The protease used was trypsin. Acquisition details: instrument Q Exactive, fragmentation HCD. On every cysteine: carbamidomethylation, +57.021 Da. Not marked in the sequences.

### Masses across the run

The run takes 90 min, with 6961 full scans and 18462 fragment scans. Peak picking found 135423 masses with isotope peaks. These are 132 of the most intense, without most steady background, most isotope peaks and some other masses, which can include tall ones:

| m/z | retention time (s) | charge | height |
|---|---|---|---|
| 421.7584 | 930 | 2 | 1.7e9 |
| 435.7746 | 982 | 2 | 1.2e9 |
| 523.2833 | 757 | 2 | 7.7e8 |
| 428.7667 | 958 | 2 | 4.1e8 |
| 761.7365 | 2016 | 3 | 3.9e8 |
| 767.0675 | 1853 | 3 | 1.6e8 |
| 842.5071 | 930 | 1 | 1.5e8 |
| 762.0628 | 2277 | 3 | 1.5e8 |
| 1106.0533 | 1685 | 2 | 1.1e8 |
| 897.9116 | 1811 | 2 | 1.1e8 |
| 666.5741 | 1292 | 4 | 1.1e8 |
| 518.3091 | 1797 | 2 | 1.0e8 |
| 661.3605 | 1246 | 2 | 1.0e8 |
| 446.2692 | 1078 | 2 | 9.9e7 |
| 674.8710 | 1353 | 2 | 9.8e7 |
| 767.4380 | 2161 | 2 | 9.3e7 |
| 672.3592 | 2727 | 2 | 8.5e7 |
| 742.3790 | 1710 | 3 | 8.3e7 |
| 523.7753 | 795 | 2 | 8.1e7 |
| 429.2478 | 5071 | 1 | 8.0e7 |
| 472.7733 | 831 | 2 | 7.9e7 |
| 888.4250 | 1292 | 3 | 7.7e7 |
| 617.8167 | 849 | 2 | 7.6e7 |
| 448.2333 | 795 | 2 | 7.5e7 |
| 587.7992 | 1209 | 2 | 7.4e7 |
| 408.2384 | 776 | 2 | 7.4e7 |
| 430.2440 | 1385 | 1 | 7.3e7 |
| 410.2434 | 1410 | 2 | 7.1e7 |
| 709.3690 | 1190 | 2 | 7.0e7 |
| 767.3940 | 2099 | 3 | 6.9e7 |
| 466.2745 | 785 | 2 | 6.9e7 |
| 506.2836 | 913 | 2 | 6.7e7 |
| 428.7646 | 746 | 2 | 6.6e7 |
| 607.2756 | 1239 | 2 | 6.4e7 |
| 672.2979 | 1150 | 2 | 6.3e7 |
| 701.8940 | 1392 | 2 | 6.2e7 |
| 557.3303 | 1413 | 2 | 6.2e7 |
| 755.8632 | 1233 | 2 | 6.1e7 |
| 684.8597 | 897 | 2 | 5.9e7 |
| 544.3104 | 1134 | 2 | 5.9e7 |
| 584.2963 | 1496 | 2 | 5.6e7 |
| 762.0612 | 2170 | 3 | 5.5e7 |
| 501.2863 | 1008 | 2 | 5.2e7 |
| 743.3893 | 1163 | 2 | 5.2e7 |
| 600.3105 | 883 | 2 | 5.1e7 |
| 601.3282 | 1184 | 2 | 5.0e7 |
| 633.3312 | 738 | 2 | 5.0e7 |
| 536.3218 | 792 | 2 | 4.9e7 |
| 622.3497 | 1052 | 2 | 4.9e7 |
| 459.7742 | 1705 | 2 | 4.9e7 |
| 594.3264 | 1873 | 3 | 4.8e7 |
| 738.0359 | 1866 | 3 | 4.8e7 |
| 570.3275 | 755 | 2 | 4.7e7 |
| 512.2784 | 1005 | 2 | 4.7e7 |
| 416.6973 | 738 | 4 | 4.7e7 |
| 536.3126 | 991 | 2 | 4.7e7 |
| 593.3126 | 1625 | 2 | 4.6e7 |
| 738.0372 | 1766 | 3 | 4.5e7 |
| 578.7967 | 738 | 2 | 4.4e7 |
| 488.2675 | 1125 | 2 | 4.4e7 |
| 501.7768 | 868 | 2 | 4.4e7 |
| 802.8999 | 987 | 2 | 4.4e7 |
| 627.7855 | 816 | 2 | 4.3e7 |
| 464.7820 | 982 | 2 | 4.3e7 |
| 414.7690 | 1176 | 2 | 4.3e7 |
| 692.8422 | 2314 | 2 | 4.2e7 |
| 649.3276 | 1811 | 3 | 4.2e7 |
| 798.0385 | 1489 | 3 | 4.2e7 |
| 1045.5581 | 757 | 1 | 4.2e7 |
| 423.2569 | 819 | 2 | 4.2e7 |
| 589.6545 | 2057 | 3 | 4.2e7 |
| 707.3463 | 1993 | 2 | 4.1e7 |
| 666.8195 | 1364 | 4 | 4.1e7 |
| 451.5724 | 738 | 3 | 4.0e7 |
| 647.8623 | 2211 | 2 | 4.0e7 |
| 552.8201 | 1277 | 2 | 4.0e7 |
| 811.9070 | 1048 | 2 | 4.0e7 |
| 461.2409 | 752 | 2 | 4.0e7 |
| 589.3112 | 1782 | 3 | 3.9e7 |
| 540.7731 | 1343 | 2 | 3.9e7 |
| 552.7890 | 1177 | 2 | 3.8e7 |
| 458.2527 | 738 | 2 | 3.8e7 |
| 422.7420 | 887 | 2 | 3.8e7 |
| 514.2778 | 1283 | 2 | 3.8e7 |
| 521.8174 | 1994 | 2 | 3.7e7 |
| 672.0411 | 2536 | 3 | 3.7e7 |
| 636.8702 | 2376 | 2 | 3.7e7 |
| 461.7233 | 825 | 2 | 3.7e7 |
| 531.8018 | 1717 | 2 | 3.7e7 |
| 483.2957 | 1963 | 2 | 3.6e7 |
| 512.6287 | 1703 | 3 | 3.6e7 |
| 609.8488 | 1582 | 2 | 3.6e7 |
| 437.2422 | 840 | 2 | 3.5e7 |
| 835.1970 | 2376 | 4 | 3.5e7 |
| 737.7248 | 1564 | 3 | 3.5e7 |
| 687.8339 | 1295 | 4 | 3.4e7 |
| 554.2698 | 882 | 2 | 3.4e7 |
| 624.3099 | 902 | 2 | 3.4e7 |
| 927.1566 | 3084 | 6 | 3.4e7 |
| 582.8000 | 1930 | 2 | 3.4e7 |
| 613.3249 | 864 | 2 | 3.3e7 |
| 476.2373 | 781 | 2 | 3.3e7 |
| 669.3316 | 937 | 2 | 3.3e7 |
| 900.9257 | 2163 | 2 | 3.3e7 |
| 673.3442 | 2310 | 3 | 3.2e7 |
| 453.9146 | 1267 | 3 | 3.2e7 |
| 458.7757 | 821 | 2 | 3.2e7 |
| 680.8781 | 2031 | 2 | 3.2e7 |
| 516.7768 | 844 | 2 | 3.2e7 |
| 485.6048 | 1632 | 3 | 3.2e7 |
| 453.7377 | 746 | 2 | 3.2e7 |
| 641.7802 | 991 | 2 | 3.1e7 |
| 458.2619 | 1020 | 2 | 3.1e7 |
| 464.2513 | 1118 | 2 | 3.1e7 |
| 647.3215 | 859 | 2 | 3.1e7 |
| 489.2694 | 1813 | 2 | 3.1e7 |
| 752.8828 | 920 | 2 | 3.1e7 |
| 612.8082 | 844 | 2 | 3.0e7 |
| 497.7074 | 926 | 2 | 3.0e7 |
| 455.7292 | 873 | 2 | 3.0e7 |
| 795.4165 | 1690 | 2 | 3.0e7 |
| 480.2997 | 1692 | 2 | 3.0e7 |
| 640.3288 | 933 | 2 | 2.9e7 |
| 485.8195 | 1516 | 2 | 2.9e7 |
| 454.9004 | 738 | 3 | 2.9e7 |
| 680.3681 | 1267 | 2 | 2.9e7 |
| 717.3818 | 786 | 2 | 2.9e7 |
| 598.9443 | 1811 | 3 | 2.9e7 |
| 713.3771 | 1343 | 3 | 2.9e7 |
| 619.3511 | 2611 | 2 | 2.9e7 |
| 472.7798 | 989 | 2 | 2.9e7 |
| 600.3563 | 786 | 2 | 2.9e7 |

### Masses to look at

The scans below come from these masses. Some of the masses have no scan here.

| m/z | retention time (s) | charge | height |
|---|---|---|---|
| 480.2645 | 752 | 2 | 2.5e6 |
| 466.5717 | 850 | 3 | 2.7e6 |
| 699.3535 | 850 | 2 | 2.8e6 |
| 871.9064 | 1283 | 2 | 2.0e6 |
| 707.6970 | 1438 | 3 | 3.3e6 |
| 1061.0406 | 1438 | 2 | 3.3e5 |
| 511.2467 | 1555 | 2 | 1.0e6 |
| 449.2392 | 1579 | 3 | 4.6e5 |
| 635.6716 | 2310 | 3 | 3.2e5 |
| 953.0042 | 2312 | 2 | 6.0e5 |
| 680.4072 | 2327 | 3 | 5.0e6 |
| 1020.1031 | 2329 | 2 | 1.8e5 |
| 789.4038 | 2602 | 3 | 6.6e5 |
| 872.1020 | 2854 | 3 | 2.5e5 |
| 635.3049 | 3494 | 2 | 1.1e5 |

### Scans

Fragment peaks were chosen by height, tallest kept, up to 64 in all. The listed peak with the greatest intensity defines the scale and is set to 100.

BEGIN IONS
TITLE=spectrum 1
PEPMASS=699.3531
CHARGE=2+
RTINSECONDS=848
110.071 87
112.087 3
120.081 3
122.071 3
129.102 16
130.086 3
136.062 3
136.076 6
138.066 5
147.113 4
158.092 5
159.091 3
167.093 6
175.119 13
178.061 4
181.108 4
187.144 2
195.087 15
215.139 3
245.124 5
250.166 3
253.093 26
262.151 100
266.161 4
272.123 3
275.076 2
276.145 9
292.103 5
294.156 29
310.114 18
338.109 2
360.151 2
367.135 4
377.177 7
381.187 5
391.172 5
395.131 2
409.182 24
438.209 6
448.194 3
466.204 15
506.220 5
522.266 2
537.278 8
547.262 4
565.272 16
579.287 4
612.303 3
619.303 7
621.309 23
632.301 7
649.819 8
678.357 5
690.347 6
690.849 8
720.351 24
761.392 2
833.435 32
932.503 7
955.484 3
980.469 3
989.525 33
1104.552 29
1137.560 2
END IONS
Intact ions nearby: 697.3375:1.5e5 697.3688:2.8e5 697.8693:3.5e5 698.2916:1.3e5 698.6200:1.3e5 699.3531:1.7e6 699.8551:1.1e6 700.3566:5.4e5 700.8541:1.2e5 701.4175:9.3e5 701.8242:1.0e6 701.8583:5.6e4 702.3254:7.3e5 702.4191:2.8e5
Possible identities: {"VGHDGVITIEDSR": "very high, 99%"}
Ion assignments: 175.119 (y1), 262.151 (y2), 377.177 (y3), 506.220 (y4), 619.303 (y5), 720.351 (y6), 833.435 (y7), 932.503 (y8), 989.525 (y9), 1104.552 (y10), 621.309 (y11^2), 649.819 (y12^2), 294.156 (b3), 409.182 (b4), 466.204 (b5), 565.272 (b6), 678.357 (b7), 612.303 (b12^2), 158.092 (y1-17), 245.124 (y2-17), 360.151 (y3-17), 276.145 (b3-18), 391.172 (b4-18), 448.194 (b5-18), 547.262 (b6-18), 761.392 (b8-18), 129.102 (a2), 266.161 (a3), 381.187 (a4), 438.209 (a5), 537.278 (a6), 690.347 (prec-18^2), 167.093 (int(GH-28)), 187.144 (int(IT-28)), 195.087 (int(GH)), 215.139 (int(IT)), 253.093 (int(HD)), 272.123 (int(DGV)), 310.114 (int(GHD)), 367.135 (int(GHDG)), 110.071 (Imm-H), 112.087 (Imm-R-17), 690.849 (prec-18^2 isotope)

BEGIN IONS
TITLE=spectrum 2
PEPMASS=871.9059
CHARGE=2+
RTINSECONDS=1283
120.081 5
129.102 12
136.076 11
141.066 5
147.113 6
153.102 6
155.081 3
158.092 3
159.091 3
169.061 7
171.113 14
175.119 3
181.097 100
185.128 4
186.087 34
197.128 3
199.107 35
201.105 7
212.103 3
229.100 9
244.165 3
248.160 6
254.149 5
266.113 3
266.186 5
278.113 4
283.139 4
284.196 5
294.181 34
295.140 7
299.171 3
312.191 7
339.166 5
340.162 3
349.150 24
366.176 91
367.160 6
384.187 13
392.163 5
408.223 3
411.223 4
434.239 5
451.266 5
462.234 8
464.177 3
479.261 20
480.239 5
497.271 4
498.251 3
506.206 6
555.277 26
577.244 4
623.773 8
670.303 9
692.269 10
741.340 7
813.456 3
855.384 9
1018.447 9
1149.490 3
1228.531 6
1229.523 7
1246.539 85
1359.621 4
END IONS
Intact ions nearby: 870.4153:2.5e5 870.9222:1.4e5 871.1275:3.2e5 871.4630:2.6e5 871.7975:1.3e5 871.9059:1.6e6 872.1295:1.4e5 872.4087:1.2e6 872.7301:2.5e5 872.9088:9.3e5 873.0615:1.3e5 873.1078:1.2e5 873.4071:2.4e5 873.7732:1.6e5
Possible identities: {"ANPTIPMYNADGSYTK": "moderate, 75%"}
Ion assignments: 147.113 (y1), 248.160 (y2), 411.223 (y3), 498.251 (y4), 555.277 (y5), 670.303 (y6), 741.340 (y7), 855.384 (y8), 1018.447 (y9), 1149.490 (y10), 1246.539 (y11), 623.773 (y11^2), 1359.621 (y12), 186.087 (b2), 283.139 (b3), 384.187 (b4), 497.271 (b5), 129.102 (y1-18), 1229.523 (y11-17), 169.061 (b2-17), 266.113 (b3-17), 366.176 (b4-18), 367.160 (b4-17), 479.261 (b5-18), 480.239 (b5-17), 1228.531 (b12-17), 158.092 (a2), 171.113 (int(PT-28)), 181.097 (int(PT-18)), 199.107 (int(PT)), 201.105 (int(PM-28)), 212.103 (int(NP)), 229.100 (int(PM)), 278.113 (int(YN)), 294.181 (int(PTI-18)), 312.191 (int(PTI)), 349.150 (int(YNA)), 392.163 (int(PMY)), 464.177 (int(YNAD)), 506.206 (int(PMYN)), 577.244 (int(PMYNA)), 692.269 (int(PMYNAD)), 136.076 (Imm-Y)

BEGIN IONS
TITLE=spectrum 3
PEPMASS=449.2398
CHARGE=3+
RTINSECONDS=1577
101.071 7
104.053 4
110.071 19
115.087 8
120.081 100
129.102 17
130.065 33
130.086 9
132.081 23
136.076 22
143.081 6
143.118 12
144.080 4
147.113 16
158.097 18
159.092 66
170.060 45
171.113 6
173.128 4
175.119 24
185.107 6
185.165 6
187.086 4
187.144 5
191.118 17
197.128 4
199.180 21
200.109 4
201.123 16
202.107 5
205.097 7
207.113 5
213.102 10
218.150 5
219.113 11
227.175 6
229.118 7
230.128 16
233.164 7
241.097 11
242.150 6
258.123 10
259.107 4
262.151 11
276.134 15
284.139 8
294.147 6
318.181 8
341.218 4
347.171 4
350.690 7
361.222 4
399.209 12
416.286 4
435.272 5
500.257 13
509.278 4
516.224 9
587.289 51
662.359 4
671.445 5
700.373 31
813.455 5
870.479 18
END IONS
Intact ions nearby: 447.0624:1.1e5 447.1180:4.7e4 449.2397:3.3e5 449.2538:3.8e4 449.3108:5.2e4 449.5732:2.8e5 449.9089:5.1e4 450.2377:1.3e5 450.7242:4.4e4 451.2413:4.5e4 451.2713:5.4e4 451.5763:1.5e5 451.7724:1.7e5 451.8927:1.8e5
Possible identities: {"WAAFGLLSTHSR": "very high, 99%"}
Ion assignments: 175.119 (y1), 262.151 (y2), 399.209 (y3), 200.109 (y3^2), 500.257 (y4), 587.289 (y5), 294.147 (y5^2), 700.373 (y6), 350.690 (y6^2), 813.455 (y7), 870.479 (y8), 509.278 (y9^2), 258.123 (b2), 230.128 (a2), 115.087 (int(AA-28)), 143.081 (int(AA)), 143.118 (int(GL-28)), 171.113 (int(GL)), 173.128 (int(LS-28)), 191.118 (int(AF-28)), 199.180 (int(LL-28)), 201.123 (int(LS)), 205.097 (int(FG)), 219.113 (int(AF)), 227.175 (int(LL)), 276.134 (int(AFG)), 318.181 (int(FGL)), 347.171 (int(AAFG)), 110.071 (Imm-H), 120.081 (Imm-F), 159.092 (Imm-W)

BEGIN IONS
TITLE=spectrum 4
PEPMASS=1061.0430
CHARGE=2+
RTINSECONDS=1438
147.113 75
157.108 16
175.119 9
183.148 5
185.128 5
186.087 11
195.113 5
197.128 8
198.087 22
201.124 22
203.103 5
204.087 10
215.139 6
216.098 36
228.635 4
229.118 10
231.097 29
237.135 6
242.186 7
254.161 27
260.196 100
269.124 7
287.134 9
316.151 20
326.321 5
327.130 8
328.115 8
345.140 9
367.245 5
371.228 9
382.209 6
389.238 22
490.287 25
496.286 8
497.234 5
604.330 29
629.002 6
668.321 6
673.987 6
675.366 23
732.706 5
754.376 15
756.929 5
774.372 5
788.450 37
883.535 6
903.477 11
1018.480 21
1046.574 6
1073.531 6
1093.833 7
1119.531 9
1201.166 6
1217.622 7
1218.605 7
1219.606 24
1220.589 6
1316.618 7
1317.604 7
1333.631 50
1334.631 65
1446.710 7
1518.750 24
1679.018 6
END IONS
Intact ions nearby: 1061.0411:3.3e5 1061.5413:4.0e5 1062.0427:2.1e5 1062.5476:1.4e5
Possible identities: {"RPLEDETYTIDLANTEIK": "very high, 99%"}
Ion assignments: 147.113 (y1), 260.196 (y2), 389.238 (y3), 490.287 (y4), 604.330 (y5), 675.366 (y6), 788.450 (y7), 903.477 (y8), 254.161 (b2), 367.245 (b3), 496.286 (b4), 1218.605 (b10), 1333.631 (b11), 1446.710 (b12), 242.186 (y2-18), 371.228 (y3-18), 237.135 (b2-17), 185.128 (int(LA)), 186.087 (int(AN)), 197.128 (int(TI-18)), 198.087 (int(NT-18)), 201.124 (int(ID-28)), 203.103 (int(ET-28)), 215.139 (int(TI)), 216.098 (int(NT)), 229.118 (int(ID)), 231.097 (int(ET)), 269.124 (int(ANT-18)), 287.134 (int(ANT)), 327.130 (int(NTE-18)), 345.140 (int(NTE)), 1334.631 (b11 isotope)

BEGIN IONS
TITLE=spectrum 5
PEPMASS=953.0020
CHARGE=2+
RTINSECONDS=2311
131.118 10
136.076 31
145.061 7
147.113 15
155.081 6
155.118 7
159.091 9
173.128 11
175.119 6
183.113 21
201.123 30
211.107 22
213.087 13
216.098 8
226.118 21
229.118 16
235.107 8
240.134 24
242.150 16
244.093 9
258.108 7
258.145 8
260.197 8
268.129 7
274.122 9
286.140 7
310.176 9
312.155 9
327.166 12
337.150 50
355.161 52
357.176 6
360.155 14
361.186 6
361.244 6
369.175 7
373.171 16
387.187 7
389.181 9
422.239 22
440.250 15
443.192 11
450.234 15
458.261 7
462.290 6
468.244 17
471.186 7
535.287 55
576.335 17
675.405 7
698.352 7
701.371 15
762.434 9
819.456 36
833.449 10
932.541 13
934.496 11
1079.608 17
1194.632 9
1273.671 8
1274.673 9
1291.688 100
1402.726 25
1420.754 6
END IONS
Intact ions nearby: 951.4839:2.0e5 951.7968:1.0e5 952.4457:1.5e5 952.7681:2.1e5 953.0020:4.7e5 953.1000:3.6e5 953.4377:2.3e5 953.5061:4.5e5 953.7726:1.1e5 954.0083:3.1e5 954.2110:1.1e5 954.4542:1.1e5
Possible identities: {"EVGSIQPDFLGSVNTTLK": "very high, 99%"}
Ion assignments: 147.113 (y1), 260.197 (y2), 361.244 (y3), 462.290 (y4), 576.335 (y5), 675.405 (y6), 762.434 (y7), 819.456 (y8), 932.541 (y9), 1079.608 (y10), 1194.632 (y11), 1291.688 (y12), 229.118 (b2), 286.140 (b3), 373.171 (b4), 458.261 (y9-17^2), 1273.671 (y12-18), 1274.673 (y12-17), 1402.726 (y13-17), 701.371 (y13-18^2), 211.107 (b2-18), 268.129 (b3-18), 355.161 (b4-18), 468.244 (b5-18), 201.123 (a2), 258.145 (a3), 145.061 (int(GS)), 213.087 (int(PD)), 216.098 (int(NT)), 226.118 (int(QP)), 242.150 (int(IQ)), 360.155 (int(PDF))

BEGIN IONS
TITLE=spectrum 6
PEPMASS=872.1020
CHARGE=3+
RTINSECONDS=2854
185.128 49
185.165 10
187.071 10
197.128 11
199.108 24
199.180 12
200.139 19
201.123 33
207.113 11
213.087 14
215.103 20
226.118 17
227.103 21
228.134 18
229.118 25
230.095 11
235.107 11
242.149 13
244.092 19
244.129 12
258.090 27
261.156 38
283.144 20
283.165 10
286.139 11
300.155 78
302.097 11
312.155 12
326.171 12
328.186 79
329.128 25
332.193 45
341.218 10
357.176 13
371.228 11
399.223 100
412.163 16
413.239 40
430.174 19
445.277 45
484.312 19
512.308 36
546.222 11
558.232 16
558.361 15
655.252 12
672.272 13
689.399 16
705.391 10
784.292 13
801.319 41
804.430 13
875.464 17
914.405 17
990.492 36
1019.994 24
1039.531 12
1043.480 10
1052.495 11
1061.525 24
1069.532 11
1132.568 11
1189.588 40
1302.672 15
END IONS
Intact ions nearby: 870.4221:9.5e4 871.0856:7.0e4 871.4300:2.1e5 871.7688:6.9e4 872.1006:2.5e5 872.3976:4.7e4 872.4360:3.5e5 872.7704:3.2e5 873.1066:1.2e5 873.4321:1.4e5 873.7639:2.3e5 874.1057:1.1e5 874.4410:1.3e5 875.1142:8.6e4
Possible identities: not identified

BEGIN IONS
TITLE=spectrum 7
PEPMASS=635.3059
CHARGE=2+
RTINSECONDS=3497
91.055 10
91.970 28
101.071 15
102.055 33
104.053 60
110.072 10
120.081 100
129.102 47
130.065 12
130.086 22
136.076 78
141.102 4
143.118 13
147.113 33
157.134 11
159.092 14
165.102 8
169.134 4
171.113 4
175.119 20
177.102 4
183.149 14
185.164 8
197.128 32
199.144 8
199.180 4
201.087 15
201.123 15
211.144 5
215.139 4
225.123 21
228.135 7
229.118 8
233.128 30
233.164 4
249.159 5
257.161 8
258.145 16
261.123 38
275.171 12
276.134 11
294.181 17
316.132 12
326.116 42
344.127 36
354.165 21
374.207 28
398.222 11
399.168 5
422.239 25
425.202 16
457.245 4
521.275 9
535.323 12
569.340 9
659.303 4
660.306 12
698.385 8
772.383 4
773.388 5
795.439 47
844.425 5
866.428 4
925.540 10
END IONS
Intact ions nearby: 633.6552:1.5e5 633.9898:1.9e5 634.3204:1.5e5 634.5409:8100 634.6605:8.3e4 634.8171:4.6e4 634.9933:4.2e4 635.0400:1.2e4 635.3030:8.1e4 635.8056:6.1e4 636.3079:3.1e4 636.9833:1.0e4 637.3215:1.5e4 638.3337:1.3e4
Possible identities: unidentified

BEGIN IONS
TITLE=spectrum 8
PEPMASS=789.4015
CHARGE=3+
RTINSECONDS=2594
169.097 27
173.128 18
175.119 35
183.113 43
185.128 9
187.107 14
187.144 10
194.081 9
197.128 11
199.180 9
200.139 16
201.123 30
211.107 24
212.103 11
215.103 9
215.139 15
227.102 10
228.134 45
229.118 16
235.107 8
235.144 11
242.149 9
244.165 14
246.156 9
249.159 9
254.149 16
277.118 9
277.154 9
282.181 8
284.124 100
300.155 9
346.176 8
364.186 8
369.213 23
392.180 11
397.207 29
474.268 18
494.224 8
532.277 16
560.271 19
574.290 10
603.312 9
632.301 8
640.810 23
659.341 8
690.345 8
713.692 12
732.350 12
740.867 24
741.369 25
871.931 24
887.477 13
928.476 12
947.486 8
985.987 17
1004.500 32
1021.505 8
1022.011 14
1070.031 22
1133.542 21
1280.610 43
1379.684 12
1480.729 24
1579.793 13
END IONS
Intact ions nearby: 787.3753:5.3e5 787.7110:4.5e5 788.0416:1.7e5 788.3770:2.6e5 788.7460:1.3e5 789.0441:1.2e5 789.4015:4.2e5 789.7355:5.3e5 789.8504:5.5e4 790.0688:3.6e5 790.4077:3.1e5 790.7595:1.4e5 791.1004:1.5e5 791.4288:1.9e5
Possible identities: {"LNPADLYVTVFEGSKEEGLER": "very high, 99%"}
Ion assignments: 175.119 (y1), 474.268 (y4), 603.312 (y5), 732.350 (y6), 947.486 (y8), 1004.500 (y9), 1133.542 (y10), 1280.610 (y11), 640.810 (y11^2), 1379.684 (y12), 690.345 (y12^2), 1480.729 (y13), 740.867 (y13^2), 1579.793 (y14), 871.931 (y15^2), 928.476 (y16^2), 985.987 (y17^2), 1021.505 (y18^2), 1070.031 (y19^2), 713.692 (y19^3), 228.134 (b2), 632.301 (y11-17^2), 211.107 (b2-17), 494.224 (b5-17), 200.139 (a2), 169.097 (int(PA)), 173.128 (int(VT-28)), 183.113 (int(VT-18)), 201.123 (int(VT)), 212.103 (int(NP)), 229.118 (int(DL)), 249.159 (int(LY-28)), 277.118 (int(FE)), 277.154 (int(LY)), 284.124 (int(PAD)), 300.155 (int(ADL)), 346.176 (int(YVT-18)), 364.186 (int(YVT)), 392.180 (int(DLY)), 397.207 (int(PADL)), 560.271 (int(PADLY)), 659.341 (int(PADLYV)), 741.369 (y13^2 isotope), 1022.011 (y18^2 isotope)

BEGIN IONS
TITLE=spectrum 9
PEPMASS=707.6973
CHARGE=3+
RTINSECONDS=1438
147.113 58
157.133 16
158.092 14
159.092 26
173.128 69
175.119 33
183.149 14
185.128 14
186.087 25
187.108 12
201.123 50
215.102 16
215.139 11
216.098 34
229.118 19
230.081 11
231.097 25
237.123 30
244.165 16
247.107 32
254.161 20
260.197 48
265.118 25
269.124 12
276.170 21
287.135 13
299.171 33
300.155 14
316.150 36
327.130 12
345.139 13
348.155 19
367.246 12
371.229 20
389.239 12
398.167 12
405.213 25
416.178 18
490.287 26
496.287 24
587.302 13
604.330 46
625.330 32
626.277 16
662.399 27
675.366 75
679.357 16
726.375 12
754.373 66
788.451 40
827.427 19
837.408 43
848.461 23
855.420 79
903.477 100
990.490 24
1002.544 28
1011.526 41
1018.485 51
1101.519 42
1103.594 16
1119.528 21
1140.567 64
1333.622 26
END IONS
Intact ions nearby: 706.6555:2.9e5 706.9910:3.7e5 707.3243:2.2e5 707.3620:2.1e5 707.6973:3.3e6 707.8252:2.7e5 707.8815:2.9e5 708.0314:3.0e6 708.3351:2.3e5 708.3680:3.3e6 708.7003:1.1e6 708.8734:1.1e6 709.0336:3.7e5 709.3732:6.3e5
The same neutral mass as scan 4, at another charge and at about the same time. Shared peaks include scan 4's y1, y2, y3, y4, y5, y6, y7 and y8.
Possible identities: {"RPLEDETYTIDLANTEIK": "very high, 98%"}
Ion assignments: 147.113 (y1), 260.197 (y2), 389.239 (y3), 490.287 (y4), 604.330 (y5), 675.366 (y6), 788.451 (y7), 903.477 (y8), 254.161 (b2), 367.246 (b3), 496.287 (b4), 1333.622 (b11), 371.229 (y3-18), 587.302 (y5-17), 175.119 (b3-18^2), 269.124 (int(ANT-18)), 287.135 (int(ANT)), 299.171 (int(LAN)), 300.155 (int(DLA)), 327.130 (int(NTE-18)), 345.139 (int(NTE)), 416.178 (int(ANTE))

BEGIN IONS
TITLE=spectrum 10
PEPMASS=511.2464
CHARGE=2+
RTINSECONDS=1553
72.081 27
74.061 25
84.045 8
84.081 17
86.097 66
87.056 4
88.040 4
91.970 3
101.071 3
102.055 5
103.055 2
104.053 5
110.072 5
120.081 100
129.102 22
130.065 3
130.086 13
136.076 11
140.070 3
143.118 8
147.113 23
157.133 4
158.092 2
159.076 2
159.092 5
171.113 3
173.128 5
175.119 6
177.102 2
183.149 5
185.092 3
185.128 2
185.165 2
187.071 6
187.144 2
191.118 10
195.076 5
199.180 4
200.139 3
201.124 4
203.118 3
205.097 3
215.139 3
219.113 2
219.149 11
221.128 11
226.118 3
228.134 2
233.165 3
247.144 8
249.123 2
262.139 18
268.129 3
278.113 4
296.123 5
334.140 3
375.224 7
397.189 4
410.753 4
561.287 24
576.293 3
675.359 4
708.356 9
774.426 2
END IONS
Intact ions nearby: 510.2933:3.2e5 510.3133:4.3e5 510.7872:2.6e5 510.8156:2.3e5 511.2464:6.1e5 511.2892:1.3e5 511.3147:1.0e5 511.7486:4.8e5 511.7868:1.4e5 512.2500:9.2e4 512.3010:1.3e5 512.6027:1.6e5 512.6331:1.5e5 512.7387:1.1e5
Possible identities: {"(pyro)-QTTFGELDK": "very high, 99%"}
Ion assignments: 147.113 (y1), 262.139 (y2), 375.224 (y3), 561.287 (y5), 708.356 (y6), 129.102 (y1-18), 130.086 (y1-17), 195.076 (b2-18), 296.123 (b3-18), 84.045 (a1), 185.092 (a2), 159.076 (int(GE-28)), 177.102 (int(FG-28)), 187.071 (int(GE)), 205.097 (int(FG)), 221.128 (int(TF-28)), 249.123 (int(TF)), 334.140 (int(FGE)), 74.061 (Imm-T), 84.081 (Imm-K-17), 86.097 (Imm-L/I), 88.040 (Imm-D), 101.071 (Imm-Q), 102.055 (Imm-E), 120.081 (Imm-F)

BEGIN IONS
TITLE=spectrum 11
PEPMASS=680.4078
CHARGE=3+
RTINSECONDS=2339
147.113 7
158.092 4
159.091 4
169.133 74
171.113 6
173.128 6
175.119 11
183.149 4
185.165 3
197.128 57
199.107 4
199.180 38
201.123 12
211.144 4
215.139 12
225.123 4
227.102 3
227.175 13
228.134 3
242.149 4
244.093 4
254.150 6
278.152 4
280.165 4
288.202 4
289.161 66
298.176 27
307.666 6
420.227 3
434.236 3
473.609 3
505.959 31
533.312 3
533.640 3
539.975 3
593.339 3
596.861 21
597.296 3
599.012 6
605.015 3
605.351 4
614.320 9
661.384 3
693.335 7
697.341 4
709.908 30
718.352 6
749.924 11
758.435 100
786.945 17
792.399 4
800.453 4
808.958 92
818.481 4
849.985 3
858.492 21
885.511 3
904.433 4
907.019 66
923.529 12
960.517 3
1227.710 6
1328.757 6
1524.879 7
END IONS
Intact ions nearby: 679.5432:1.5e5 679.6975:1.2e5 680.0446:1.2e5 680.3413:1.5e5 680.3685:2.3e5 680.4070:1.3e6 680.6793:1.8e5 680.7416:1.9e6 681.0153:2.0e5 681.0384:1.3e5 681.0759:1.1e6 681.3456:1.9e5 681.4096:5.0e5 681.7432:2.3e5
Possible identities: {"IIPVTPPELRPLVPLDGGR": "very high, 99%"}
Ion assignments: 175.119 (y1), 289.161 (y3), 614.320 (y6), 307.666 (y6^2), 923.529 (y9), 596.861 (y11^2), 661.384 (y12^2), 709.908 (y13^2), 758.435 (y14^2), 808.958 (y15^2), 858.492 (y16^2), 907.019 (y17^2), 605.015 (y17^3), 227.175 (b2), 158.092 (y1-17), 597.296 (y6-17), 749.924 (y14-17^2), 849.985 (y16-17^2), 199.180 (a2), 169.133 (int(PV-28)), 171.113 (int(TP-28)), 173.128 (int(VT-28)), 183.149 (int(IP-28)), 197.128 (int(PV)), 199.107 (int(TP)), 201.123 (int(VT)), 211.144 (int(IP)), 227.102 (int(PE)), 280.165 (int(PVT-18)), 298.176 (int(PVT)), 593.339 (int(PPELR)), 605.351 (y17^3 isotope)

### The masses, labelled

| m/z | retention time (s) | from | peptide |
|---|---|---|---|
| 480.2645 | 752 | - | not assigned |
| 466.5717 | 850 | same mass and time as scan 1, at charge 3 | VGHDGVITIEDSR |
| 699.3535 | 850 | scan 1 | VGHDGVITIEDSR |
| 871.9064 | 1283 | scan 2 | ANPTIPMYNADGSYTK (uncertain) |
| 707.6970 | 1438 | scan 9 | RPLEDETYTIDLANTEIK |
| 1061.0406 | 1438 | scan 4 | RPLEDETYTIDLANTEIK |
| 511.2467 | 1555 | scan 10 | (pyro)-QTTFGELDK |
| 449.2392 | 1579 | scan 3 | WAAFGLLSTHSR |
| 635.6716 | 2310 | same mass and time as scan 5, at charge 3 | EVGSIQPDFLGSVNTTLK |
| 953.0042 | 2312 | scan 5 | EVGSIQPDFLGSVNTTLK |
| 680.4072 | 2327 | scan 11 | IIPVTPPELRPLVPLDGGR |
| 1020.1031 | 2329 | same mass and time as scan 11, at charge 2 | IIPVTPPELRPLVPLDGGR |
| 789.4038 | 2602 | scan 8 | LNPADLYVTVFEGSKEEGLER |
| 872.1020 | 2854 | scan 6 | not assigned |
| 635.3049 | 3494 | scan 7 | not assigned |